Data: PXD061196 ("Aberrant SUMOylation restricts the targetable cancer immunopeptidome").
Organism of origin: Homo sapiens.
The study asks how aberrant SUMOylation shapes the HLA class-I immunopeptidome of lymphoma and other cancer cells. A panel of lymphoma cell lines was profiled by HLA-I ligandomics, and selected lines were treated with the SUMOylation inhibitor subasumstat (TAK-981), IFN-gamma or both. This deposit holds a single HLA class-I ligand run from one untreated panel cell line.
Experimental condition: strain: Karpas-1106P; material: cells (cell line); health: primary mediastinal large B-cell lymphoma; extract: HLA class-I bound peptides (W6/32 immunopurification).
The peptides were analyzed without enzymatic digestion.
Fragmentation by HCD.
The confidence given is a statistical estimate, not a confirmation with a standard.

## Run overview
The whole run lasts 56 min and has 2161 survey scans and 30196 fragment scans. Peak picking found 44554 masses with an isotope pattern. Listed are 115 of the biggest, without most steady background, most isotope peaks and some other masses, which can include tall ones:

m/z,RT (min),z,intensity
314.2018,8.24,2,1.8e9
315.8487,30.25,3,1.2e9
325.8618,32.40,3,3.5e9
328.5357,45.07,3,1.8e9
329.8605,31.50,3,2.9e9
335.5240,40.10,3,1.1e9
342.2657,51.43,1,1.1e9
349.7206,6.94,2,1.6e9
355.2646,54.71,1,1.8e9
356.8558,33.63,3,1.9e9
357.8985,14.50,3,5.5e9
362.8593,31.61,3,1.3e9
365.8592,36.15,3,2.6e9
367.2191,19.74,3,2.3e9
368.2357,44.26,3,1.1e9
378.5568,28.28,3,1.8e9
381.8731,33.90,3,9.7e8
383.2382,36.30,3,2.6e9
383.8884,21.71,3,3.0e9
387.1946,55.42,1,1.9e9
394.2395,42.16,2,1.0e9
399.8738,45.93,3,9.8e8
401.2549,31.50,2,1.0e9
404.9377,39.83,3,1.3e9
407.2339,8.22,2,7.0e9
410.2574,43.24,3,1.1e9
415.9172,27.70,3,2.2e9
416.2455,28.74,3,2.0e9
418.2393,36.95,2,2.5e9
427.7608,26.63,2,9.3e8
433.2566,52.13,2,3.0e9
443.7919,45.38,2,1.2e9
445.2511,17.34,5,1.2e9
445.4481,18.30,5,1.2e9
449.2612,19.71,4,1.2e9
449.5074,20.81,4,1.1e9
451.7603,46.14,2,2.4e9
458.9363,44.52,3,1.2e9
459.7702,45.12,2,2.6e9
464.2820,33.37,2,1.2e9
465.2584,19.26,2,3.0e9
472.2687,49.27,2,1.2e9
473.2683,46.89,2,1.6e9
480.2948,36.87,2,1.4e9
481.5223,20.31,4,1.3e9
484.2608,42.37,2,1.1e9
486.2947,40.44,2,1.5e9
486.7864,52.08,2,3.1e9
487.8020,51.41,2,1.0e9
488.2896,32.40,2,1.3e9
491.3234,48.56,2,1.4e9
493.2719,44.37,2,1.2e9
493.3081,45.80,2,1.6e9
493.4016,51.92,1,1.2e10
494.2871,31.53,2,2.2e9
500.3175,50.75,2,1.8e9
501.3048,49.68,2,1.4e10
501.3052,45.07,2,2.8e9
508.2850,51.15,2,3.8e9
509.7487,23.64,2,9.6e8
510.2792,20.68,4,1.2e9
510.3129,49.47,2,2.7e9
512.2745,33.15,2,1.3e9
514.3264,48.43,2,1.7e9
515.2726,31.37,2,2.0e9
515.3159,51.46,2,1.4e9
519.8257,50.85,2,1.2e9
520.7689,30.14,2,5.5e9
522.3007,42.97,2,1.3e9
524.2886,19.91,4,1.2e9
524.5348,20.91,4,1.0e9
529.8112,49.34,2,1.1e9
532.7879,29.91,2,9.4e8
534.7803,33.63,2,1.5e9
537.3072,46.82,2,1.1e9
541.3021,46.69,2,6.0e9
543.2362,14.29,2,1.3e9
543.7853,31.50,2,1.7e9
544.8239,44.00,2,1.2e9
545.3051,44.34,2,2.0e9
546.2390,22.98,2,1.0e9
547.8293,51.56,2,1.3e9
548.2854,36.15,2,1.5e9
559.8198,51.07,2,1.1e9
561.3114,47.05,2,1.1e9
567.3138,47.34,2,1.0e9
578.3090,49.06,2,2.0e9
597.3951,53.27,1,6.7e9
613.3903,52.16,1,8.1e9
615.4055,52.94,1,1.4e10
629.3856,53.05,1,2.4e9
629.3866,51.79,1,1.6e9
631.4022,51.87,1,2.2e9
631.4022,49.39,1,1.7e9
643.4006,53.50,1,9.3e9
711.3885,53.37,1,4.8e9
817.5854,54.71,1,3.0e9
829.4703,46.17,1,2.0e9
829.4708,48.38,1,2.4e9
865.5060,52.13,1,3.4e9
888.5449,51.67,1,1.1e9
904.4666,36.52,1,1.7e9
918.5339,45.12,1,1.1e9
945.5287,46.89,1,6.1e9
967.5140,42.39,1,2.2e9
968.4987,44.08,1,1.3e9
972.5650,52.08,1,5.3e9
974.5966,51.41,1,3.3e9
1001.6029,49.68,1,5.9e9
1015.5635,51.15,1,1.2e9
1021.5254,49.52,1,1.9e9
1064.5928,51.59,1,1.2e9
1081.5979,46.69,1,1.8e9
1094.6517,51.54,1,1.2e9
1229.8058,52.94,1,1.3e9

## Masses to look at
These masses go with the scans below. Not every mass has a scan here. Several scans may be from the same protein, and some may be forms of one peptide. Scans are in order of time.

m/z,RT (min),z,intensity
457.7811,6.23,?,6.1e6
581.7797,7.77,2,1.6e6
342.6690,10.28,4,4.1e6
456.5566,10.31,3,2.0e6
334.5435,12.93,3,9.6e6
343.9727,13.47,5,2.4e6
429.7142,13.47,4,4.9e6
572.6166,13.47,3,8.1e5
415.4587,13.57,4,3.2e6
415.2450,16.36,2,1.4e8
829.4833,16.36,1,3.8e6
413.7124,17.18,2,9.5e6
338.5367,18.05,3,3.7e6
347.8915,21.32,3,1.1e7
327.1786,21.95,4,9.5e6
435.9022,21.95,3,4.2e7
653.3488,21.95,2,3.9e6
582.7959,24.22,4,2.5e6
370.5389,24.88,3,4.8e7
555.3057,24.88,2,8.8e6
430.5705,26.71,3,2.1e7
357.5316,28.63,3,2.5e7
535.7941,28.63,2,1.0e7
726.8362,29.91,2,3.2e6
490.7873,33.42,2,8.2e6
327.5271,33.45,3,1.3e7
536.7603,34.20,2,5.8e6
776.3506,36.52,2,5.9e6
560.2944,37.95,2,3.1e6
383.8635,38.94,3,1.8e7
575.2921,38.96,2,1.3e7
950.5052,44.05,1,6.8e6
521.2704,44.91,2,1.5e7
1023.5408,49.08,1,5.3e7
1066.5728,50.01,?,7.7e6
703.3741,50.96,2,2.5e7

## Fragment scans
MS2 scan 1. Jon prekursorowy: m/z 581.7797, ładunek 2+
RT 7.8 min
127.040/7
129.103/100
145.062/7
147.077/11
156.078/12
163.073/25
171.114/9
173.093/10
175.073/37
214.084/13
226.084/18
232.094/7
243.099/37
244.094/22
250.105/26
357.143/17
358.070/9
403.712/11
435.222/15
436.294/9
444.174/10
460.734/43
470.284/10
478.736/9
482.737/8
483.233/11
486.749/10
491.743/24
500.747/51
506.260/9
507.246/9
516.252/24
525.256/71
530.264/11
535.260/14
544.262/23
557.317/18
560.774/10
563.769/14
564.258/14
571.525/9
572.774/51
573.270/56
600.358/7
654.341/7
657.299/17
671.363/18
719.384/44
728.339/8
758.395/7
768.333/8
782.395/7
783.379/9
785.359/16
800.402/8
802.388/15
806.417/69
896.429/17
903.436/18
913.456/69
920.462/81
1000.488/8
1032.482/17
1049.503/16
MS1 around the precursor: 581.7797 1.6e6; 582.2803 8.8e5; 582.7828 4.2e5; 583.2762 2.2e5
Sequences that fit: {"[Acetyl]-AENSGRAGKSSG": 0.99}
Source protein: Prefoldin subunit 2 (PFDN2, Q9UHV9)
Annotated peaks: y2 163.073; y3 250.105; y5 435.222; y6 506.260; y8 719.384; y9 806.417; y9++ 403.712; y10 920.462; y10++ 460.734; y11 1049.503; y11++ 525.256; b2 243.099; b3 357.143; b4 444.174; b6 657.299; b7 728.339; b8 785.359; b9 913.456; b10 1000.488; b10++ 500.747; b11++ 544.262; y2-H2O 145.062; y3-H2O 232.094; y10-NH3 903.436; y11-NH3 1032.482; y11-H2O++ 516.252; b8-NH3 768.333; b9-NH3 896.429; b10-H2O++ 491.743; b11-H2O++ 535.260; parent-H2O++ 572.774; parent-NH3++ 573.270; int(SS-CO) 147.077; int(SS) 175.073; int(EN-H2O) 226.084; int(EN) 244.094

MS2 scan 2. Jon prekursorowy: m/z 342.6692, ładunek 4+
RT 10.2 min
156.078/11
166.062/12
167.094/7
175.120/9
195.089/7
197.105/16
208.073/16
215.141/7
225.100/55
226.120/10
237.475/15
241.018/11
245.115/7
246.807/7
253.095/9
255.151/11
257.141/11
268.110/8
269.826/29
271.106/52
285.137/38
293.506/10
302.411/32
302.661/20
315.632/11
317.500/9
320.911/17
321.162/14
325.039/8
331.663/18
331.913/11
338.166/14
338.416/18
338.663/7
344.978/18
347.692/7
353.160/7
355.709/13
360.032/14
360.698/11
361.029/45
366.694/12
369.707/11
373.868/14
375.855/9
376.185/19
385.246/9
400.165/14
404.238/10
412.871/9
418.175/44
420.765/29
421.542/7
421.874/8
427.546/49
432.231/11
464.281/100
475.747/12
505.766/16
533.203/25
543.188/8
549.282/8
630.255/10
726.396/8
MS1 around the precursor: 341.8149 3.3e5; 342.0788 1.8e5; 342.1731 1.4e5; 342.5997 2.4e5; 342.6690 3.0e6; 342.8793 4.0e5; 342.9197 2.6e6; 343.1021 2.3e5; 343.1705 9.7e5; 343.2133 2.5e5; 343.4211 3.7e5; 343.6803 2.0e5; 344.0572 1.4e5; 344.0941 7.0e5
Sequences that fit: {"SHQKRTPDFHD": 0.99}
Source protein: Cytochrome c oxidase subunit 7B, mitochondrial (COX7B, P24311)
Annotated peaks: y2 271.106; y3 418.175; y4 533.203; y5 630.255; y5++ 315.632; y10+++ 427.546; y10++++ 320.911; b2 225.100; b3 353.160; b6++ 369.707; b6+++ 246.807; b8++ 475.747; b8+++ 317.500; b9++ 549.282; y2-H2O 253.095; y3-H2O 400.165; b6-H2O++ 360.698; a2 197.105; parent-H2O++++ 338.166; parent-NH3++++ 338.416; y10++++ isotope 321.162; parent-NH3++++ isotope 338.663

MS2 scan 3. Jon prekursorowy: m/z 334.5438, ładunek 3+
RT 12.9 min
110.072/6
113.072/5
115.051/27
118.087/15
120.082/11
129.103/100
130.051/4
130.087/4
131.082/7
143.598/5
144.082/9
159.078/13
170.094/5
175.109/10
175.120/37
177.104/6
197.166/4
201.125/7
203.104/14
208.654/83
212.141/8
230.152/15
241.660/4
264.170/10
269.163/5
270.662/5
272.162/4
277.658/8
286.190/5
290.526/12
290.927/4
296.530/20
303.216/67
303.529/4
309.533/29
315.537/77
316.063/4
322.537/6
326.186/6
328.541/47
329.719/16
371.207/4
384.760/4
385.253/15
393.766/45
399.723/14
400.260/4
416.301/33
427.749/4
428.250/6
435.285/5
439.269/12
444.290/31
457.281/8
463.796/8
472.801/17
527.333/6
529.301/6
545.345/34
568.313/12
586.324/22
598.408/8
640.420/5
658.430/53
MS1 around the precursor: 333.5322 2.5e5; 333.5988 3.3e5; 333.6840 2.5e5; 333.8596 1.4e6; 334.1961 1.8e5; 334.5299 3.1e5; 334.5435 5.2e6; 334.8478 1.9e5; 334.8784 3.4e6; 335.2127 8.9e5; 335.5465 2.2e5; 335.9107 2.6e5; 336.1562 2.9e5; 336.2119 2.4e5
Sequences that fit: {"NTKLELRK": 0.99}
Source protein: RNA-binding protein 26 (RBM26, Q5T8P6)
Annotated peaks: y2 303.216; y3 416.301; y3++ 208.654; y4 545.345; y5 658.430; y5++ 329.719; y6++ 393.766; y7++ 444.290; y7+++ 296.530; b4 457.281; b5 586.324; y1-H2O 129.103; y1-NH3 130.087; y2-NH3 286.190; y2-NH3++ 143.598; y4-H2O 527.333; y4-H2O++ 264.170; y5-H2O 640.420; y6-H2O++ 384.760; y6-NH3++ 385.253; y7-H2O++ 435.285; b3-H2O 326.186; b4-H2O 439.269; b5-H2O 568.313; parent-H2O+++ 328.541; int(TK-H2O) 212.141; int(TK) 230.152

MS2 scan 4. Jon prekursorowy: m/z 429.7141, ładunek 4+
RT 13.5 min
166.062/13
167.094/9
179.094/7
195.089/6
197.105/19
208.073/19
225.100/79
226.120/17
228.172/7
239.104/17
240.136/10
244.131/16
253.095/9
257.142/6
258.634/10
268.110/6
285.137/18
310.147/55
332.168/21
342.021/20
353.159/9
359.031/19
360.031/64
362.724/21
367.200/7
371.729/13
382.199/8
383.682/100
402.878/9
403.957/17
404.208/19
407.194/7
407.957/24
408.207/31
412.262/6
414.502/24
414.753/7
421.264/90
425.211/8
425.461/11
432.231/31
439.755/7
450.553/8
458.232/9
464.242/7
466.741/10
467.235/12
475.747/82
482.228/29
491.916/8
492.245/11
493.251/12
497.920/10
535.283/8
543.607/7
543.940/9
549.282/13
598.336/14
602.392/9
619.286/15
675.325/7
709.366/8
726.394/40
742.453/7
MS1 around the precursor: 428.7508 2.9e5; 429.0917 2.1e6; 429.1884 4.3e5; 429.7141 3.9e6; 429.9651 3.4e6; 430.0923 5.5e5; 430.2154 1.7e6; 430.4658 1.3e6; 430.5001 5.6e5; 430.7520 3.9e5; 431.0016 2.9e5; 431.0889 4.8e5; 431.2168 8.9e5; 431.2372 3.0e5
Relative to scan 2, this peptide measures about 348.18 Da heavier. The peaks in common include scan 2's b2, b3, b8++ and b9++. Shifted by that mass, divided by the ion's charge: that scan's y2 to 619.286 (y5 here), y10+++ to 543.607 (y13+++ here), y10++++ to 407.957 (y13++++ here).
Sequences that fit: {"SHQKRTPDFHDKYG": 0.99}
Source protein: Cytochrome c oxidase subunit 7B, mitochondrial (COX7B, P24311)
Annotated peaks: y2 239.104; y3 367.200; y4 482.228; y5 619.286; y5++ 310.147; y6++ 383.682; y12+++ 497.920; y13+++ 543.607; y13++++ 407.957; b2 225.100; b3 353.159; b8++ 475.747; b9++ 549.282; b11++ 675.325; b11+++ 450.553; b12+++ 493.251; b8-H2O++ 466.741; b8-NH3++ 467.235; a2 197.105; parent-H2O++++ 425.211; parent-NH3++++ 425.461; int(DK) 244.131; int(HD) 253.095; int(FH-CO) 257.142; int(FH) 285.137; int(DKY) 407.194; y13++++ isotope 408.207; y13+++ isotope 543.940

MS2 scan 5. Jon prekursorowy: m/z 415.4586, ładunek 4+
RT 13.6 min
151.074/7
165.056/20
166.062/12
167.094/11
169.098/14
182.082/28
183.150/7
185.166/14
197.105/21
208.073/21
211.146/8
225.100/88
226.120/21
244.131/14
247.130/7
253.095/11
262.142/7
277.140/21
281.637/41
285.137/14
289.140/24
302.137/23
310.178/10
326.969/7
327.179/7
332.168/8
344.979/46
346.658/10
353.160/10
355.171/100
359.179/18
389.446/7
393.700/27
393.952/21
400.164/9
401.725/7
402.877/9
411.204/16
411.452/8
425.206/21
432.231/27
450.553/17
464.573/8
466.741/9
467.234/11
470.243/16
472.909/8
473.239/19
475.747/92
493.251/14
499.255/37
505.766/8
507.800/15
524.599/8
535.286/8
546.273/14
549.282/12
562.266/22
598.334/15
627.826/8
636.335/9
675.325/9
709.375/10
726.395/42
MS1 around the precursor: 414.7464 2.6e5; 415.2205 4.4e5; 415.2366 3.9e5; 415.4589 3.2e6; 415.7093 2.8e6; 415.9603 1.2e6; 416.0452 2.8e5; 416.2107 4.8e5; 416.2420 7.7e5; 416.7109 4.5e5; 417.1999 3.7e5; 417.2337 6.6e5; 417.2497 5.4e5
Compared with scan 4, this peptide measures about 57.02 Da lighter. Recurring here: that scan's b2, b3, b8++, b9++, b11++, b11+++ and b12+++. Shifted by that mass, divided by the ion's charge: scan 4's y2 to 182.082 (y1 here), y3 to 310.178 (y2 here), y4 to 425.206 (y3 here), y5 to 562.266 (y4 here), y5++ to 281.637 (y4++ here).
Sequences that fit: {"SHQKRTPDFHDKY": 0.99}
Source protein: Cytochrome c oxidase subunit 7B, mitochondrial (COX7B, P24311)
Annotated peaks: y1 182.082; y2 310.178; y3 425.206; y4 562.266; y4++ 281.637; y5++ 355.171; y12+++ 524.599; y12++++ 393.700; b2 225.100; b3 353.160; b8++ 475.747; b9++ 549.282; b11++ 675.325; b11+++ 450.553; b12+++ 493.251; y5-NH3++ 346.658; b8-H2O++ 466.741; b8-NH3++ 467.234; a2 197.105; parent-NH3++++ 411.204; int(DK) 244.131; int(HD) 253.095; int(FH) 285.137; int(DFH) 400.164; y12++++ isotope 393.952; parent-NH3++++ isotope 411.452

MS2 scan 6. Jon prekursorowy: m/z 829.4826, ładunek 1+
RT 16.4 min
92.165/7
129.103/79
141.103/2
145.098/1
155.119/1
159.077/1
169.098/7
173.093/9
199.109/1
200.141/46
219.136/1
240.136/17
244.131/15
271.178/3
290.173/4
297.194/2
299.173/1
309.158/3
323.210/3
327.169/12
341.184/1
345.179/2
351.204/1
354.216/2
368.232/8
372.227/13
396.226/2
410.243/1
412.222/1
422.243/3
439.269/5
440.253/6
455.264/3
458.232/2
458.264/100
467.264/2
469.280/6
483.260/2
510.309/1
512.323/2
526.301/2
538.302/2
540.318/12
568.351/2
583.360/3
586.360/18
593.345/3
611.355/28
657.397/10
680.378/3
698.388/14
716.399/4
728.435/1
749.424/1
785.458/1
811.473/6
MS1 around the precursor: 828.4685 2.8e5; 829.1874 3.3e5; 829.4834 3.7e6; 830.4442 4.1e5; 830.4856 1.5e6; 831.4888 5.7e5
Sequences that fit: {"TAAKPAASI": 0.99}
Source protein: BUB3-interacting and GLEBS motif-containing protein ZNF207 (ZNF207, O43670)
Annotated peaks: y2 219.136; y3 290.173; y5 458.264; y6 586.360; y7 657.397; y8 728.435; b2 173.093; b3 244.131; b4 372.227; b5 469.280; b6 540.318; b7 611.355; b8 698.388; y5-H2O 440.253; y6-H2O 568.351; b4-H2O 354.216; b7-H2O 593.345; b8-H2O 680.378; a2 145.098; a6 512.323; a7 583.360; parent-H2O 811.473; int(PA-CO) 141.103; int(AS) 159.077; int(PA) 169.098; int(AK) 200.141; int(PAA) 240.136; int(AAK) 271.178; int(AKP) 297.194; int(PAAS) 327.169; int(AAKP) 368.232

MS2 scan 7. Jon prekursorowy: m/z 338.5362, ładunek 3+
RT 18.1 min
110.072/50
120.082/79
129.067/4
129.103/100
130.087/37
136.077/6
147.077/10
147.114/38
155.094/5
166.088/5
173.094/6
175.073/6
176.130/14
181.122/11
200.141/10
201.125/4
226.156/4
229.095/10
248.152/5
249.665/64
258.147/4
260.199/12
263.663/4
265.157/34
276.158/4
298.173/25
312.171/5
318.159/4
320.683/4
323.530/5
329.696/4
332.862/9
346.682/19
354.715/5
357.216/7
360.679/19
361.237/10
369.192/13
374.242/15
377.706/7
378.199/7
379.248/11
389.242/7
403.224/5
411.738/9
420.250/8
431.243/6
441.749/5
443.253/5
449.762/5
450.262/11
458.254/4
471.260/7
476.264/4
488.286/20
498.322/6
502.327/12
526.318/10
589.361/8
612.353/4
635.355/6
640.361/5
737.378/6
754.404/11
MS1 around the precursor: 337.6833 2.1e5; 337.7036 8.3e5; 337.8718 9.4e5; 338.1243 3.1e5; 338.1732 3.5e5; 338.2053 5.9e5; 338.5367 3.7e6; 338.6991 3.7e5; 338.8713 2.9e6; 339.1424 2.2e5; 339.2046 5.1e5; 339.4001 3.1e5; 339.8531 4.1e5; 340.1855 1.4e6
Sequences that fit: {"HKLFNNLK": 0.99}
Source protein: Cytochrome b-c1 complex subunit 6-like, mitochondrial (UQCRHL, A0A096LP55) (or a close relative)
Annotated peaks: y1 147.114; y2 260.199; y3 374.242; y4 488.286; y5 635.355; b3 379.248; b4 526.318; b4++ 263.663; b5 640.361; b5++ 320.683; b6 754.404; b6++ 377.706; y1-H2O 129.103; y1-NH3 130.087; y3-NH3 357.216; y4-NH3 471.260; b2-H2O 248.152; b3-H2O 361.237; b3-H2O++ 181.122; b5-NH3++ 312.171; b6-NH3 737.378; b6-NH3++ 369.192; a4 498.322; parent-NH3+++ 332.862; int(NN) 229.095; Imm-H 110.072; Imm-F 120.082

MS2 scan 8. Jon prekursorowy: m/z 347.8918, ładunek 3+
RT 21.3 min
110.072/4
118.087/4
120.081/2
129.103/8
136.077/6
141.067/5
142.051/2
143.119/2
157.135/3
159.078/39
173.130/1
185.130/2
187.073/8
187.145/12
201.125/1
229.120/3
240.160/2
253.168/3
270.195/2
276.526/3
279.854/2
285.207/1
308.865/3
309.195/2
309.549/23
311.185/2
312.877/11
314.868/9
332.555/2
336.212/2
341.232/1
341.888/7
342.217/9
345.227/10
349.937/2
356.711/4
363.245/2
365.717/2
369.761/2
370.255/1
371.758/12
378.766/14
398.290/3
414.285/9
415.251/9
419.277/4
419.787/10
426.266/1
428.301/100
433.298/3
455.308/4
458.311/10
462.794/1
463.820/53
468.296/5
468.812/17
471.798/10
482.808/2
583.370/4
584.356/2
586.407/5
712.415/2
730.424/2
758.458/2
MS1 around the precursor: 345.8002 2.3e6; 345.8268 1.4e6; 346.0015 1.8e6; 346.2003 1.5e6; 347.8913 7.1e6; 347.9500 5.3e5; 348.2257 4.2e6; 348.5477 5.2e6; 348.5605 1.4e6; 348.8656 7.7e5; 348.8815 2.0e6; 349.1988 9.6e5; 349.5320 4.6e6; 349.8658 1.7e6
Sequences that fit: {"DALRKIRAV": 0.99}
Source protein: E3 ubiquitin-protein ligase BRE1A (RNF20, Q5VTR2)
Annotated peaks: y1 118.087; y3 345.227; y4 458.311; y5 586.407; y6++ 371.758; y7++ 428.301; y8++ 463.820; y8+++ 309.549; b2 187.073; b5 584.356; b8++ 462.794; y6-NH3++ 363.245; y7-NH3++ 419.787; y8-NH3++ 455.308; a2 159.078; parent-H2O+++ 341.888; parent-NH3+++ 342.217; int(AL-CO) 157.135; int(AL) 185.130; int(LR) 270.195; int(RK) 285.207; int(ALR) 341.232; int(LRK) 398.290

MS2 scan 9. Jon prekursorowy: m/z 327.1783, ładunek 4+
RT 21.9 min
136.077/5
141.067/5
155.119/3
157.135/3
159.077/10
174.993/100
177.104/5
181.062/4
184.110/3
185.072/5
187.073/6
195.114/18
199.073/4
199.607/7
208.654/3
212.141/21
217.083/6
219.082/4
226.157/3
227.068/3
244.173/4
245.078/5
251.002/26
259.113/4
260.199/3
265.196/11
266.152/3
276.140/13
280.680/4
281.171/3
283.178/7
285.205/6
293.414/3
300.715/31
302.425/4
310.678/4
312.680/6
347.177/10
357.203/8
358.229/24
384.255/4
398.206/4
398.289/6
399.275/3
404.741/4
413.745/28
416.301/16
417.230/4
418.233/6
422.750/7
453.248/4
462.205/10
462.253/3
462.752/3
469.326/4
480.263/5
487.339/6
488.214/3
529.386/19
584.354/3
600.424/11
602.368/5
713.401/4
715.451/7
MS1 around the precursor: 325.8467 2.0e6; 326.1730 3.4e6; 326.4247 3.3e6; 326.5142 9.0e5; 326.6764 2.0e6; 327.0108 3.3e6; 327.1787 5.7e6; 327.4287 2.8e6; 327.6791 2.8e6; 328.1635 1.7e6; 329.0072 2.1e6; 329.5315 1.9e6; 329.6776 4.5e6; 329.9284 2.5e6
Sequences that fit: {"KM[Oxidation]ADEDALRKI": 0.99}
Source protein: E3 ubiquitin-protein ligase BRE1A (RNF20, Q5VTR2)
Annotated peaks: y2 260.199; y3 416.301; y3++ 208.654; y4 529.386; y4++ 265.196; y5 600.424; y5++ 300.715; y6 715.451; y6++ 358.229; y7++ 422.750; y8++ 480.263; b2 276.140; b3 347.177; b4 462.205; y3-H2O 398.289; y3-NH3 399.275; y7-H2O++ 413.745; b2-CH4SO 212.141; b2-NH3 259.113; b3-CH4SO 283.178; b4-CH4SO 398.206; int(ALRK) 469.326

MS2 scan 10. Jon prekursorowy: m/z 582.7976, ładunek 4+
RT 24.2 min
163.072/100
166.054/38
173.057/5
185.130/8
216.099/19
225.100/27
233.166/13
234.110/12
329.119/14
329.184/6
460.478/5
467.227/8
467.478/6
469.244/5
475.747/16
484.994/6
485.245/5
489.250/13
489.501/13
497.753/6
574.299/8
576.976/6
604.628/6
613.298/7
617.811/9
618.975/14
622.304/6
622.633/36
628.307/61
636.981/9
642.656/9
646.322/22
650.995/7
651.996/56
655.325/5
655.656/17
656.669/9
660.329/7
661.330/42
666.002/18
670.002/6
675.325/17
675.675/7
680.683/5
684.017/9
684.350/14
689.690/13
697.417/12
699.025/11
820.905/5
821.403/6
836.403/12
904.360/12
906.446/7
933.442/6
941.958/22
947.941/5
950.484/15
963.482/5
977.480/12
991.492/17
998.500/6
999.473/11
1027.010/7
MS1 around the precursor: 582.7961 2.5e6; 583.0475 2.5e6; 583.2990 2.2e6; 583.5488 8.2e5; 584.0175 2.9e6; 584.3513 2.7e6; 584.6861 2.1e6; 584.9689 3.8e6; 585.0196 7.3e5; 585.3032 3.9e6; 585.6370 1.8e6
Relative to scan 4, the neutral mass is about 612.33 Da heavier. Recurring here: that scan's b2, b8++ and b11++.
Sequences that fit: {"SHQKRTPDFHDKYGNAVLASG": 0.99}
Source protein: Cytochrome c oxidase subunit 7B, mitochondrial (COX7B, P24311)
Annotated peaks: y2 163.072; y3 234.110; b2 225.100; b8 950.484; b8++ 475.747; b10++ 617.811; b11++ 675.325; b13++ 820.905; b15++ 906.446; b15+++ 604.628; b16++ 941.958; b16+++ 628.307; b17++ 991.492; b17+++ 661.330; b18+++ 699.025; y3-H2O 216.099; y4-H2O 329.184; int(LA) 185.130; b13++ isotope 821.403

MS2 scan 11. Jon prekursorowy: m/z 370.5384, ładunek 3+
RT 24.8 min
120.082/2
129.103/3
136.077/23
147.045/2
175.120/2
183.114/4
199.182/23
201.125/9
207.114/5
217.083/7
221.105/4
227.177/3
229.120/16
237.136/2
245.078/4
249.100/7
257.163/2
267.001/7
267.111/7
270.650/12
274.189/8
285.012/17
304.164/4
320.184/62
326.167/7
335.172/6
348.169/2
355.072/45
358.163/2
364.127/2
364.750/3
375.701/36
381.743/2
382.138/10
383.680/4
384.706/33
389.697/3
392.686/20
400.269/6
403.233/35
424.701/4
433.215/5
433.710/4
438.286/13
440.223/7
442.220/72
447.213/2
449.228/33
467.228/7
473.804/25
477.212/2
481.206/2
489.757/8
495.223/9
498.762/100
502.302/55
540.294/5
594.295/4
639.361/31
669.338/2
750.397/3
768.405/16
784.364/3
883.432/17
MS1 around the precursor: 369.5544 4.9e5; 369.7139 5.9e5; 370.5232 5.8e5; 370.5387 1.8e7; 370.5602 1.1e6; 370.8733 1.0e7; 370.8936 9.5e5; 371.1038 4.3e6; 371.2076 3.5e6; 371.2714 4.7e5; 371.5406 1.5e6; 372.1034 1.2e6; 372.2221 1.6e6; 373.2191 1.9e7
Sequences that fit: {"IIVDEVHER": 0.85, "LIVDEVHER": 0.10}
Source protein: Putative ATP-dependent RNA helicase DHX57 (DHX57, Q6P158) (or a close relative)
Annotated peaks for the leading candidate: y1 175.120; y2 304.164; y4 540.294; y4++ 270.650; y5 669.338; y5++ 335.172; y6 784.364; y6++ 392.686; y7 883.432; y7++ 442.220; y8++ 498.762; b2 227.177; y5-H2O++ 326.167; y6-H2O++ 383.680; y7-H2O++ 433.215; y7-NH3++ 433.710; y8-H2O++ 489.757; a2 199.182; int(DEVH) 481.206; int(EVHE) 495.223

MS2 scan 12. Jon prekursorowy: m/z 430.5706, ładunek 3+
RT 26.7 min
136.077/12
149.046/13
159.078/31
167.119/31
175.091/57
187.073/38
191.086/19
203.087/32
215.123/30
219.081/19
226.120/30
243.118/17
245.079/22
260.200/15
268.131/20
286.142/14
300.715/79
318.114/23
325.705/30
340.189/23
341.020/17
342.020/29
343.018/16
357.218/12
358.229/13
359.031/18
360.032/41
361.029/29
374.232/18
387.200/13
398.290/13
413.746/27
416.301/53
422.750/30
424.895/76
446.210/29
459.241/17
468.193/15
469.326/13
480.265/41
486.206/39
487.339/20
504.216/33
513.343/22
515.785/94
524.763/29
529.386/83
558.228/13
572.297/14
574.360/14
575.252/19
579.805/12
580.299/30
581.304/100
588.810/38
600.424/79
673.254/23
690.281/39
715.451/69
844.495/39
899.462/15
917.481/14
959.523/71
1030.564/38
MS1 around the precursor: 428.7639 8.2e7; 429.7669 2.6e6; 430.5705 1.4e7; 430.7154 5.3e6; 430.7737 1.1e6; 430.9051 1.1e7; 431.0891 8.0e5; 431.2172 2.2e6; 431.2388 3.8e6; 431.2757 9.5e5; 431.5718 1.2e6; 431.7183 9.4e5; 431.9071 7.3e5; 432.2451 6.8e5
Compared with scan 9, this peptide measures about 15.99 Da lighter. Shared peaks include that scan's y3, y4, y5, y5++, y6, y6++, y7++ and y8++. Shifted by that mass: scan 9's b4 to 446.210.
Sequences that fit: {"KMADEDALRKI": 0.99}
Source protein: E3 ubiquitin-protein ligase BRE1A (RNF20, Q5VTR2)
Annotated peaks: y2 260.200; y3 416.301; y4 529.386; y5 600.424; y5++ 300.715; y6 715.451; y6++ 358.229; y7 844.495; y7++ 422.750; y8 959.523; y8++ 480.265; y9 1030.564; y9++ 515.785; y10++ 581.304; b4 446.210; b5 575.252; b6 690.281; b10++ 579.805; y3-H2O 398.290; y7-H2O++ 413.746; y10-H2O++ 572.297; b2-NH3 243.118; b5-NH3 558.228; b6-NH3 673.254; parent-NH3+++ 424.895; int(AD-CO) 159.078; int(MA-CO) 175.091; int(AD) 187.073; int(MA) 203.087; int(DE) 245.079; int(MAD) 318.114; int(ALRK) 469.326

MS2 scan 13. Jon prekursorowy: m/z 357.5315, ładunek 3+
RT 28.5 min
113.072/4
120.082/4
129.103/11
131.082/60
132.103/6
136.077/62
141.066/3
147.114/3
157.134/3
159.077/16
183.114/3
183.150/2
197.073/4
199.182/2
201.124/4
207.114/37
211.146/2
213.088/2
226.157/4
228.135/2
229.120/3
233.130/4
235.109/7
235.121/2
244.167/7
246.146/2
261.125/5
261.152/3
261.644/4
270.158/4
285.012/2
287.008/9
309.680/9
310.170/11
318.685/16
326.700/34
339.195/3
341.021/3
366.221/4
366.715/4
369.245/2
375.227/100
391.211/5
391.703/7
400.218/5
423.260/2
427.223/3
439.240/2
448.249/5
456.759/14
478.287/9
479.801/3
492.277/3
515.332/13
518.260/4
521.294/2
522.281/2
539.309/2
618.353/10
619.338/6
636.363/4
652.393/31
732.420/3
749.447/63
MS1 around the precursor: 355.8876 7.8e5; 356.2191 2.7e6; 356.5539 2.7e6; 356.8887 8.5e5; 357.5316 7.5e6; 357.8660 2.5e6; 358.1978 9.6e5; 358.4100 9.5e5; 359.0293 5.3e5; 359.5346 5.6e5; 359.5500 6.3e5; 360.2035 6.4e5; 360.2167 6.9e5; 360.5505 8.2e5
Sequences that fit: {"SAYPHRLNL": 0.99}
Source protein: Regulation of nuclear pre-mRNA domain-containing protein 2 (RPRD2, Q5VT52)
Annotated peaks: y1 132.103; y2 246.146; y4 515.332; y5 652.393; y5++ 326.700; y6 749.447; y6++ 375.227; y7++ 456.759; y8++ 492.277; b2 159.077; y2-H2O 228.135; y2-NH3 229.120; y6-NH3 732.420; y6-NH3++ 366.715; y7-NH3++ 448.249; b2-H2O 141.066; a2 131.082; int(AY-CO) 207.114; int(YP-CO) 233.130; int(AY) 235.109; int(PH) 235.121; int(YP) 261.125; int(HRLN) 521.294; int(PHRLN) 618.353; Imm-Y 136.077

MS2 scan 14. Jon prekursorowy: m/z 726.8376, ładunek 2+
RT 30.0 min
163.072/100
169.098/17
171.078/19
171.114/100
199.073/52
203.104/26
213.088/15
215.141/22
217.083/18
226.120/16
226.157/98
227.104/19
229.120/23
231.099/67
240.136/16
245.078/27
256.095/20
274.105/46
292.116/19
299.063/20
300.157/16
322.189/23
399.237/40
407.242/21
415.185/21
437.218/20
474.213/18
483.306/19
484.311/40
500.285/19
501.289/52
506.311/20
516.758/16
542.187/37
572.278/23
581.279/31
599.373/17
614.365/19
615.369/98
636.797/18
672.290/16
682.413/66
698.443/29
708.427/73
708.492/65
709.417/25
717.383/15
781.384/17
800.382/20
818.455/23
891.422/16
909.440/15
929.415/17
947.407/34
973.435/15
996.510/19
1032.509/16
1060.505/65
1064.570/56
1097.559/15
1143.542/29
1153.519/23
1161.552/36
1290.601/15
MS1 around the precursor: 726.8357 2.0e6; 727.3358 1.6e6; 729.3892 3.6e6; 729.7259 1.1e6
Sequences that fit: {"GLEDEQKM[Oxidation]LTESG": 0.99}
Source protein: Cytochrome b-c1 complex subunit 6-like, mitochondrial (UQCRHL, A0A096LP55) (or a close relative)
Annotated peaks: y2 163.072; y3 292.116; y7 781.384; y8 909.440; y10 1153.519; b2 171.114; b3 300.157; b4 415.185; b6 672.290; b7 800.382; b8++ 474.213; b9 1060.505; b10 1161.552; b10++ 581.279; b11 1290.601; y3-H2O 274.105; y7-CH4SO 717.383; y8-H2O 891.422; b8-H2O 929.415; b9-CH4SO 996.510; b10-CH4SO 1097.559; b10-H2O 1143.542; b10-H2O++ 572.278; b11-H2O++ 636.797; a9 1032.509

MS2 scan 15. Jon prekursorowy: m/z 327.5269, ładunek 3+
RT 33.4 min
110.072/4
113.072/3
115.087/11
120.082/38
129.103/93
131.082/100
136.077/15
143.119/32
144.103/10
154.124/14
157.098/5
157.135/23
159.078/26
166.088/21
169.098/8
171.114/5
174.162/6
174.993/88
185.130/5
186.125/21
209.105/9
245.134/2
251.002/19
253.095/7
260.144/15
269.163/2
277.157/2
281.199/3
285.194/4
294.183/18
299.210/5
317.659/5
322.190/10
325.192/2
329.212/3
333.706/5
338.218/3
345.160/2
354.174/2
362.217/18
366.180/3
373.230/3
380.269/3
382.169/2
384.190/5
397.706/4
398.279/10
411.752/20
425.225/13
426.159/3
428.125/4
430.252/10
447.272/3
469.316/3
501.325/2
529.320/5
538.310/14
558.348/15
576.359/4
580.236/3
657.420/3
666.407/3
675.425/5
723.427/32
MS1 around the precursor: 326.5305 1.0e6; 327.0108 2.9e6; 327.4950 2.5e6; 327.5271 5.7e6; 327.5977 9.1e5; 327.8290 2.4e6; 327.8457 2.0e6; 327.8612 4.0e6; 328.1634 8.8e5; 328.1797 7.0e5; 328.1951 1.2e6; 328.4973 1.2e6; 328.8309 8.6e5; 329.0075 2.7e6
Sequences that fit: {"SAVGKIMKF": 0.99}
Source protein: Importin-5 (IPO5, O00410)
Annotated peaks: y1 166.088; y2 294.183; y3 425.225; y4 538.310; y5 666.407; y5++ 333.706; y6 723.427; y6++ 362.217; y7++ 411.752; y8++ 447.272; b2 159.078; y2-NH3 277.157; y5-NH3++ 325.192; a2 131.082; int(VGK) 285.194; int(GKI) 299.210; int(KIM) 373.230; int(VGKI) 398.279; int(GKIM) 430.252; int(KIMK) 501.325; Imm-F 120.082

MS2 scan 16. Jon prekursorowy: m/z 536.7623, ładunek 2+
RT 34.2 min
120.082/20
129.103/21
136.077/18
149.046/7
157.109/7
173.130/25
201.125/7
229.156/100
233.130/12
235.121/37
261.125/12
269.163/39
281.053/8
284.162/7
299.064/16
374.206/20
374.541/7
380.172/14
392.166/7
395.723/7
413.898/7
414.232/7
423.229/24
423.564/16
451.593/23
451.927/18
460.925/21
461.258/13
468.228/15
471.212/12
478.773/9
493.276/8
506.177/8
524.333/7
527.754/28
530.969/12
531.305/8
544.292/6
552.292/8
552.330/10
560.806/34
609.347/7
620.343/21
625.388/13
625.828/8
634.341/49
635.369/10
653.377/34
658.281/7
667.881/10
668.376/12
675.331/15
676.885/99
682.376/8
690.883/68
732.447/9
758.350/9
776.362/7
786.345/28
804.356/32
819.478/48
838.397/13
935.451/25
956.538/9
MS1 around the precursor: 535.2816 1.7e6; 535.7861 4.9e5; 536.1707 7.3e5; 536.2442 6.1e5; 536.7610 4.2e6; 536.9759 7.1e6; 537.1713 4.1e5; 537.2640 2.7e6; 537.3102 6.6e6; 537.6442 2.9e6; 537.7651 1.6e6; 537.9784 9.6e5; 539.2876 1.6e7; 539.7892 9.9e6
Sequences that fit: {"HPYMFQHI": 0.90}
Source protein: SWI/SNF-related matrix-associated actin-dependent regulator of chromatin subfamily A member 4 (SMARCA4, P51532) (or a close relative)
Annotated peaks: y2 269.163; y4 544.292; y5 675.331; y6 838.397; y7 935.451; y7++ 468.228; b2 235.121; b6 804.356; b7++ 471.212; b3-H2O 380.172; b5-H2O 658.281; b6-H2O 786.345; a6 776.362; parent-H2O++ 527.754; int(PYM) 392.166; Imm-F 120.082; Imm-Y 136.077

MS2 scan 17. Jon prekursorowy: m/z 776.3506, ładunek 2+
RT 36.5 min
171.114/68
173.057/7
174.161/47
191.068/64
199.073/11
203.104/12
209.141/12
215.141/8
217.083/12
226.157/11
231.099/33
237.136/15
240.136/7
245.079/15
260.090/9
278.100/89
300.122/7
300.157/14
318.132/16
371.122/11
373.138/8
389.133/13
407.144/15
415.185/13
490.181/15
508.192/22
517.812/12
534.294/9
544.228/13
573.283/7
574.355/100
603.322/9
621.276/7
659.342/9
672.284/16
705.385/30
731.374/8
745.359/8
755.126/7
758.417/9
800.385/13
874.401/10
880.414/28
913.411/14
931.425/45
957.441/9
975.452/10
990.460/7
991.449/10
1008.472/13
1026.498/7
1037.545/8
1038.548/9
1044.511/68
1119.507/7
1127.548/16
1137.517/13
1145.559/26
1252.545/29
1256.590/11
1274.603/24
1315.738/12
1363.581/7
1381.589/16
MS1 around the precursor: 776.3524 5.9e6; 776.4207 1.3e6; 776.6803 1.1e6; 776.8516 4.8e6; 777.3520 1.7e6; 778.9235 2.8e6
Against scan 14, the neutral mass is about 99.03 Da heavier. Shared peaks include that scan's b2, b3, b4, b6 and b7. Shifted by that mass: scan 14's y7 to 880.414 (y8 here), y8 to 1008.472 (y9 here), y10 to 1252.545 (y11 here).
Sequences that fit: {"GLEDEQKMLTESGD": 0.99}
Source protein: Cytochrome b-c1 complex subunit 6-like, mitochondrial (UQCRHL, A0A096LP55) (or a close relative)
Annotated peaks: y2 191.068; y3 278.100; y4 407.144; y5 508.192; y6 621.276; y8 880.414; y9 1008.472; y10 1137.517; y11 1252.545; y12 1381.589; b2 171.114; b3 300.157; b4 415.185; b5 544.228; b6 672.284; b7 800.385; b8 931.425; b9 1044.511; b10 1145.559; b10++ 573.283; b11 1274.603; y2-H2O 173.057; y3-H2O 260.090; y4-H2O 389.133; y5-H2O 490.181; y9-H2O 990.460; y9-NH3 991.449; y10-H2O 1119.507; y12-H2O 1363.581; b8-H2O 913.411; b9-H2O 1026.498; b10-H2O 1127.548; b11-H2O 1256.590; int(ES-H2O) 199.073; int(TE-CO) 203.104; int(LT) 215.141; int(ES) 217.083; int(TE) 231.099; int(ED) 245.079; int(TES-H2O) 300.122; int(TES) 318.132; int(DEQ) 373.138

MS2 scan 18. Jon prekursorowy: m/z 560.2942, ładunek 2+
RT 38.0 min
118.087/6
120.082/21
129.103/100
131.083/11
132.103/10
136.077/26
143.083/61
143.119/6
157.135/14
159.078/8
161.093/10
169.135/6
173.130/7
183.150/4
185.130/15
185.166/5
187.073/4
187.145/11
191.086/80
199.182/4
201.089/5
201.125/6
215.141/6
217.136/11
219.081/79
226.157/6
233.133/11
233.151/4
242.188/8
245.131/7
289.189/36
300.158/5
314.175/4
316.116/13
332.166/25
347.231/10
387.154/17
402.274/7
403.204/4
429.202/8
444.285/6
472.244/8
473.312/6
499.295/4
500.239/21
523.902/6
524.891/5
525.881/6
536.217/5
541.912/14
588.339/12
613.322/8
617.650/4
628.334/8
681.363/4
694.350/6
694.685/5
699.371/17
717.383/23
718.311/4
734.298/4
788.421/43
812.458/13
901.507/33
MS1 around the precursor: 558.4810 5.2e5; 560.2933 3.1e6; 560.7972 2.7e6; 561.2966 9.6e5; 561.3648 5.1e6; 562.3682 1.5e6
Sequences that fit: {"SMLAEDAIKAA": 0.99}
Source protein: Iron-sulfur cluster assembly enzyme ISCU (ISCU, Q9H1K1)
Annotated peaks: y2 161.093; y3 289.189; y4 402.274; y5 473.312; y6 588.339; y7 717.383; y8 788.421; y9 901.507; b2 219.081; b3 332.166; b4 403.204; b7 718.311; y2-H2O 143.083; y7-H2O 699.371; a2 191.086; int(LA-CO) 157.135; int(DA-CO) 159.078; int(LA) 185.130; int(DA) 187.073; int(AE) 201.089; int(IK) 242.188; int(ML) 245.131; int(DAI) 300.158; int(LAE) 314.175; int(AED) 316.116; int(AEDA) 387.154; int(LAED) 429.202

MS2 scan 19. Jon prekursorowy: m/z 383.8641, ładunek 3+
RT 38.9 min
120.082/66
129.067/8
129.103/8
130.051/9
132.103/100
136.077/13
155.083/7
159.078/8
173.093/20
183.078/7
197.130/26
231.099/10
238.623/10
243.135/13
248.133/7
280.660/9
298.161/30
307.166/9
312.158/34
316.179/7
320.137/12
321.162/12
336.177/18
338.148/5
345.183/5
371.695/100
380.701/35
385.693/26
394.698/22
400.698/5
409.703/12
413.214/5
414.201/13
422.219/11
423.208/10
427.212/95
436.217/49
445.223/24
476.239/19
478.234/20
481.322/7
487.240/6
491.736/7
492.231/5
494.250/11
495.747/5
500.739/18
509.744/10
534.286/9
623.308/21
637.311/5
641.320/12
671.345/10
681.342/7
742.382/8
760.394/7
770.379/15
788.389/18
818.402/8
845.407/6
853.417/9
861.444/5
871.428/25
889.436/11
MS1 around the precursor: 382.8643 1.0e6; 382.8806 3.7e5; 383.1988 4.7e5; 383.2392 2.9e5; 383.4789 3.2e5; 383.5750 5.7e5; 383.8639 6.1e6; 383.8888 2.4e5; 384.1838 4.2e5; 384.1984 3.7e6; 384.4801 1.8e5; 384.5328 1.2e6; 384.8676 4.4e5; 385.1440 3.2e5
Sequences that fit: {"EAHRFFTEI": 0.99}
Source protein: Trafficking protein particle complex subunit 12 (TRAPPC12, Q8WVT3)
Annotated peaks: y1 132.103; b3 338.148; b4 494.250; b5 641.320; b5++ 321.162; b6 788.389; b6++ 394.698; b7 889.436; b7++ 445.223; b8++ 509.744; y2-H2O 243.135; b2-H2O 183.078; b3-H2O 320.137; b4-H2O 476.239; b4-H2O++ 238.623; b5-H2O 623.308; b5-H2O++ 312.158; b6-H2O 770.379; b6-H2O++ 385.693; b7-H2O 871.428; b7-H2O++ 436.217; b8-H2O++ 500.739; a2 173.093; a6 760.394; a7 861.444; int(TE) 231.099; Imm-F 120.082

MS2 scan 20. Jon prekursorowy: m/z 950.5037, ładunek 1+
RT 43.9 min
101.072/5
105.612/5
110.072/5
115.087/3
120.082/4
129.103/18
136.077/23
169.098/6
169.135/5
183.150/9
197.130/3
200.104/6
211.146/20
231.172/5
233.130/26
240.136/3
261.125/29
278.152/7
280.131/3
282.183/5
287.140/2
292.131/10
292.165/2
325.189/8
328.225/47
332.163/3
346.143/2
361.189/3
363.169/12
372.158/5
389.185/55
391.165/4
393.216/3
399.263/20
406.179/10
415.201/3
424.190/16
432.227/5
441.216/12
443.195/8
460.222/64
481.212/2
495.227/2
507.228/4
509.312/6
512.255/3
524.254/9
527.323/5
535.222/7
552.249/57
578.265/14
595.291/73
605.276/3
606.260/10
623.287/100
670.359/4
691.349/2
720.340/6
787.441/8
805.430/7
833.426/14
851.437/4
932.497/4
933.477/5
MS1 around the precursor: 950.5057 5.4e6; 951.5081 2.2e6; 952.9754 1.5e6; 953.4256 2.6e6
Sequences that fit: {"YPYQAPLV": 0.99}
Source protein: Putative ATP-dependent RNA helicase DHX57 (DHX57, Q6P158)
Annotated peaks: y2 231.172; y3 328.225; y4 399.263; y5 527.323; y7 787.441; b2 261.125; b3 424.190; b4 552.249; b5 623.287; b6 720.340; b7 833.426; b4-NH3 535.222; b5-H2O 605.276; b5-NH3 606.260; a2 233.130; a4 524.254; a5 595.291; a7 805.430; parent-H2O 932.497; parent-NH3 933.477; int(AP) 169.098; int(PL-CO) 183.150; int(QA) 200.104; int(PL) 211.146; int(APL) 282.183; int(YQ) 292.131; int(YQA) 363.169; int(PYQ) 389.185; int(PYQA) 460.222; int(PYQAPL) 670.359; Imm-Q 101.072; Imm-Y 136.077

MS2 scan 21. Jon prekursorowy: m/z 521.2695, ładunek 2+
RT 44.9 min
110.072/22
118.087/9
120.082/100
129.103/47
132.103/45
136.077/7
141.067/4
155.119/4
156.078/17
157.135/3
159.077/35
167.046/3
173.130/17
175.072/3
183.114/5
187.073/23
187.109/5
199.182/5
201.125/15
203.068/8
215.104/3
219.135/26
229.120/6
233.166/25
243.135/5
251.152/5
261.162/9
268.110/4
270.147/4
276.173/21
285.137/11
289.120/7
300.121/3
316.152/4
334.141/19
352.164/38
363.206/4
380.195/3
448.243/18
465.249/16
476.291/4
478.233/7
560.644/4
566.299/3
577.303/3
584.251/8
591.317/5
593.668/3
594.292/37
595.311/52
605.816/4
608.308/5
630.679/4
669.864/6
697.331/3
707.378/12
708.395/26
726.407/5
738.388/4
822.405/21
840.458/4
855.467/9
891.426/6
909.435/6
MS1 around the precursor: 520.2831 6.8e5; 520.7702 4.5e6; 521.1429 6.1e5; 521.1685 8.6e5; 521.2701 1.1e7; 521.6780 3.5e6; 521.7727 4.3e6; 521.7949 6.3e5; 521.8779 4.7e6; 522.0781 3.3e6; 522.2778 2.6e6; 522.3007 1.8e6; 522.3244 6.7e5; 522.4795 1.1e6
Sequences that fit: {"DAFIFKSDV": 0.99}
Source protein: FAST kinase domain-containing protein 2, mitochondrial (FASTKD2, Q9NYY8)
Annotated peaks: y1 118.087; y4 448.243; y5 595.311; y6 708.395; y7 855.467; b2 187.073; b3 334.141; b5 594.292; y2-H2O 215.104; y5-H2O 577.303; a2 159.077; a5 566.299; int(FKS) 363.206; int(IFKS) 476.291; int(FKSD) 478.233; Imm-F 120.082

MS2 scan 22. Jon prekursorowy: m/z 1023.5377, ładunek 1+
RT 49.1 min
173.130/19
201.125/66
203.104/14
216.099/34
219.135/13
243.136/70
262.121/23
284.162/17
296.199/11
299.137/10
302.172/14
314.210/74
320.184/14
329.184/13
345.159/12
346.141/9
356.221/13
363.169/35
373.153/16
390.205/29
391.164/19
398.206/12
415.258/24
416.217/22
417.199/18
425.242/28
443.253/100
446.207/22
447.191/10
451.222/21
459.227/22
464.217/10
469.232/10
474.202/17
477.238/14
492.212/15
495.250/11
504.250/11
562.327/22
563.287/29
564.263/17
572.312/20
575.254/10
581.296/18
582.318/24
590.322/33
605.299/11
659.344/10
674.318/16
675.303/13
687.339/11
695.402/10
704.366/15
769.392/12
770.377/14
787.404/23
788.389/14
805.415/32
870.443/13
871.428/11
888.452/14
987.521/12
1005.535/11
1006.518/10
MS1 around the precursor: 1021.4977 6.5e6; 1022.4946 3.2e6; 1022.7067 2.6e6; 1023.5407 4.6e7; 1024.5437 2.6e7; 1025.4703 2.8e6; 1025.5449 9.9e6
Sequences that fit: {"SLLEFNTTV": 0.99}
Source protein: Cation-independent mannose-6-phosphate receptor (IGF2R, P11717)
Annotated peaks: y2 219.135; y3 320.184; y5 581.296; b2 201.125; b3 314.210; b4 443.253; b5 590.322; b6 704.366; b7 805.415; y3-H2O 302.172; y4-H2O 416.217; y4-NH3 417.199; y5-H2O 563.287; b4-H2O 425.242; b5-H2O 572.312; b6-NH3 687.339; b7-H2O 787.404; b7-NH3 788.389; b8-H2O 888.452; a2 173.130; a4 415.258; a5 562.327; parent-H2O 1005.535; parent-NH3 1006.518; int(TT) 203.104; int(NT) 216.099; int(LE) 243.136; int(FN) 262.121; int(FNT-H2O) 345.159; int(LLE) 356.221; int(FNT) 363.169; int(EFN-H2O) 373.153; int(LEF) 390.205; int(EFN) 391.164; int(FNTT) 464.217; int(EFNT) 492.212; int(LEFN) 504.250

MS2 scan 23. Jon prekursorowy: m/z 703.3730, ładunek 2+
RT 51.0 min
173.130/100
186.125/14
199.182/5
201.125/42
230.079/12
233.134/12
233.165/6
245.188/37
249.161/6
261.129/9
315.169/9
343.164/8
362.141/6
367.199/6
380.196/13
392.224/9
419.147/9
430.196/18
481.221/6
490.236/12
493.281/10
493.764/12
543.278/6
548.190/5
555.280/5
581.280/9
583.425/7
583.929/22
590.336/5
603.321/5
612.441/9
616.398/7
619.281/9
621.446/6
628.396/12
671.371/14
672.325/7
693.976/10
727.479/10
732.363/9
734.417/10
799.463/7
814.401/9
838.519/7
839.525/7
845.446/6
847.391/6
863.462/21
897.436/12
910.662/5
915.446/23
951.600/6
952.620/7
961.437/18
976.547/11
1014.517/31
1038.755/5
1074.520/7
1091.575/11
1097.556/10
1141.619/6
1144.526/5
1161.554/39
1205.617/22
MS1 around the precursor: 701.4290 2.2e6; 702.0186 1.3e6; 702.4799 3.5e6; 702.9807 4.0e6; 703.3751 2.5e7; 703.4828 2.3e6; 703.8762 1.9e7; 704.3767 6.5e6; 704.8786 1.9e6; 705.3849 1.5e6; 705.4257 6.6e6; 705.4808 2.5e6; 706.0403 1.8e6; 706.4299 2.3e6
Sequences that fit: {"SLNDLEKDVM[Oxidation]LL": 0.99}
Source protein: SWI/SNF-related matrix-associated actin-dependent regulator of chromatin subfamily A member 4 (SMARCA4, P51532)
Annotated peaks: y2 245.188; y3 392.224; y6 734.417; y7 863.462; y8 976.547; y9 1091.575; y10 1205.617; b2 201.125; b3 315.169; b4 430.196; b5 543.278; b6 672.325; b8 915.446; b9 1014.517; b10 1161.554; b10++ 581.280; y7-CH4SO 799.463; y7-H2O 845.446; y10-CH4SO 1141.619; b8-H2O 897.436; b10-CH4SO 1097.556; b10-NH3 1144.526; a2 173.130; parent-CH4SO++ 671.371; int(ND) 230.079; int(M[Oxidation]L-CO) 233.134; int(M[Oxidation]L) 261.129; int(LND) 343.164; int(DVM[Oxidation]) 362.141; int(KDVM[Oxidation]) 490.236

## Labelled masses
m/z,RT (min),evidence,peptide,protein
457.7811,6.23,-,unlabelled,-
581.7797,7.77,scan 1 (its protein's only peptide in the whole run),[Acetyl]-AENSGRAGKSSG,PFDN2 (rests on one peptide)
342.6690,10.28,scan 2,SHQKRTPDFHD,COX7B
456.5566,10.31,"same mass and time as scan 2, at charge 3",SHQKRTPDFHD,COX7B
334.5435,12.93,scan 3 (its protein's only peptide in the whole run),NTKLELRK,RBM26 (rests on one peptide)
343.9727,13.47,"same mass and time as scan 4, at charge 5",SHQKRTPDFHDKYG,COX7B
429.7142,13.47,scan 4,SHQKRTPDFHDKYG,COX7B
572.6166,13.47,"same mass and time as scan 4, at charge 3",SHQKRTPDFHDKYG,COX7B
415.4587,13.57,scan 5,SHQKRTPDFHDKY,COX7B
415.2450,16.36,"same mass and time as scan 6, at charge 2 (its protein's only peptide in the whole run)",TAAKPAASI,ZNF207 (rests on one peptide)
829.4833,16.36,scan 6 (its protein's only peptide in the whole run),TAAKPAASI,ZNF207 (rests on one peptide)
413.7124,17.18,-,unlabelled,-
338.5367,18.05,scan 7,HKLFNNLK,UQCRHL (or a close relative)
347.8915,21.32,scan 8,DALRKIRAV,RNF20
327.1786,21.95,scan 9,KM[Oxidation]ADEDALRKI,RNF20
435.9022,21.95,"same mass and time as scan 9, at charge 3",KM[Oxidation]ADEDALRKI,RNF20
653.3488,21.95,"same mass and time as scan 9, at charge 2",KM[Oxidation]ADEDALRKI,RNF20
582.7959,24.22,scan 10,SHQKRTPDFHDKYGNAVLASG,COX7B
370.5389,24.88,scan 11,IIVDEVHER,DHX57 (or a close relative)
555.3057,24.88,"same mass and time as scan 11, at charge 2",IIVDEVHER,DHX57 (or a close relative)
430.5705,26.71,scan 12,KMADEDALRKI,RNF20
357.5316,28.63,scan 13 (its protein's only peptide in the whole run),SAYPHRLNL,RPRD2 (rests on one peptide)
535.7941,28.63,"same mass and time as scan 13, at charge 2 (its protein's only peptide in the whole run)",SAYPHRLNL,RPRD2 (rests on one peptide)
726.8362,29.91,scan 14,GLEDEQKM[Oxidation]LTESG,UQCRHL (or a close relative)
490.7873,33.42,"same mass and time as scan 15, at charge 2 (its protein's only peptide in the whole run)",SAVGKIMKF,IPO5 (rests on one peptide)
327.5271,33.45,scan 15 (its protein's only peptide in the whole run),SAVGKIMKF,IPO5 (rests on one peptide)
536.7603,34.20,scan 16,HPYMFQHI,SMARCA4 (or a close relative)
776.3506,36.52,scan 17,GLEDEQKMLTESGD,UQCRHL (or a close relative)
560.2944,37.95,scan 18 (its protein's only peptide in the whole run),SMLAEDAIKAA,ISCU (rests on one peptide)
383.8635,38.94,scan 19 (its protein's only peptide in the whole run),EAHRFFTEI,TRAPPC12 (rests on one peptide)
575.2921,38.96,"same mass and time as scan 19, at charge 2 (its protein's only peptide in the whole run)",EAHRFFTEI,TRAPPC12 (rests on one peptide)
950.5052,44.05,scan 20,YPYQAPLV,DHX57
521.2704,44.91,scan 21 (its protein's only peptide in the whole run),DAFIFKSDV,FASTKD2 (rests on one peptide)
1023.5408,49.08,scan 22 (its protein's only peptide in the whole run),SLLEFNTTV,IGF2R (rests on one peptide)
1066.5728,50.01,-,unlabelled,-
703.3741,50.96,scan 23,SLNDLEKDVM[Oxidation]LL,SMARCA4

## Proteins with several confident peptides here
- Scans 2, 4, 5 and 10: 4 peptides of Cytochrome c oxidase subunit 7B, mitochondrial (COX7B, P24311). These scans cover residues 25-45 of its 80 residues.
- Scans 7, 14 and 17: 3 peptides of Cytochrome b-c1 complex subunit 6-like, mitochondrial (UQCRHL, A0A096LP55). These scans cover residues 2-15 and 84-91 of its 91 residues. Each could also come from a close relative.
- Scans 8, 9 and 12: 2 peptides of E3 ubiquitin-protein ligase BRE1A (RNF20, Q5VTR2). These scans cover residues 694-707 of its 975 residues.
- Scans 11 and 20: 2 peptides of Putative ATP-dependent RNA helicase DHX57 (DHX57, Q6P158). These scans cover residues 365-372 and 665-673 of its 1386 residues. 1 of the peptides could also come from a close relative.
- Scans 16 and 23: 2 peptides of SWI/SNF-related matrix-associated actin-dependent regulator of chromatin subfamily A member 4 (SMARCA4, P51532). These scans cover residues 1048-1055 and 1521-1532 of its 1647 residues. 1 of the peptides could also come from a close relative.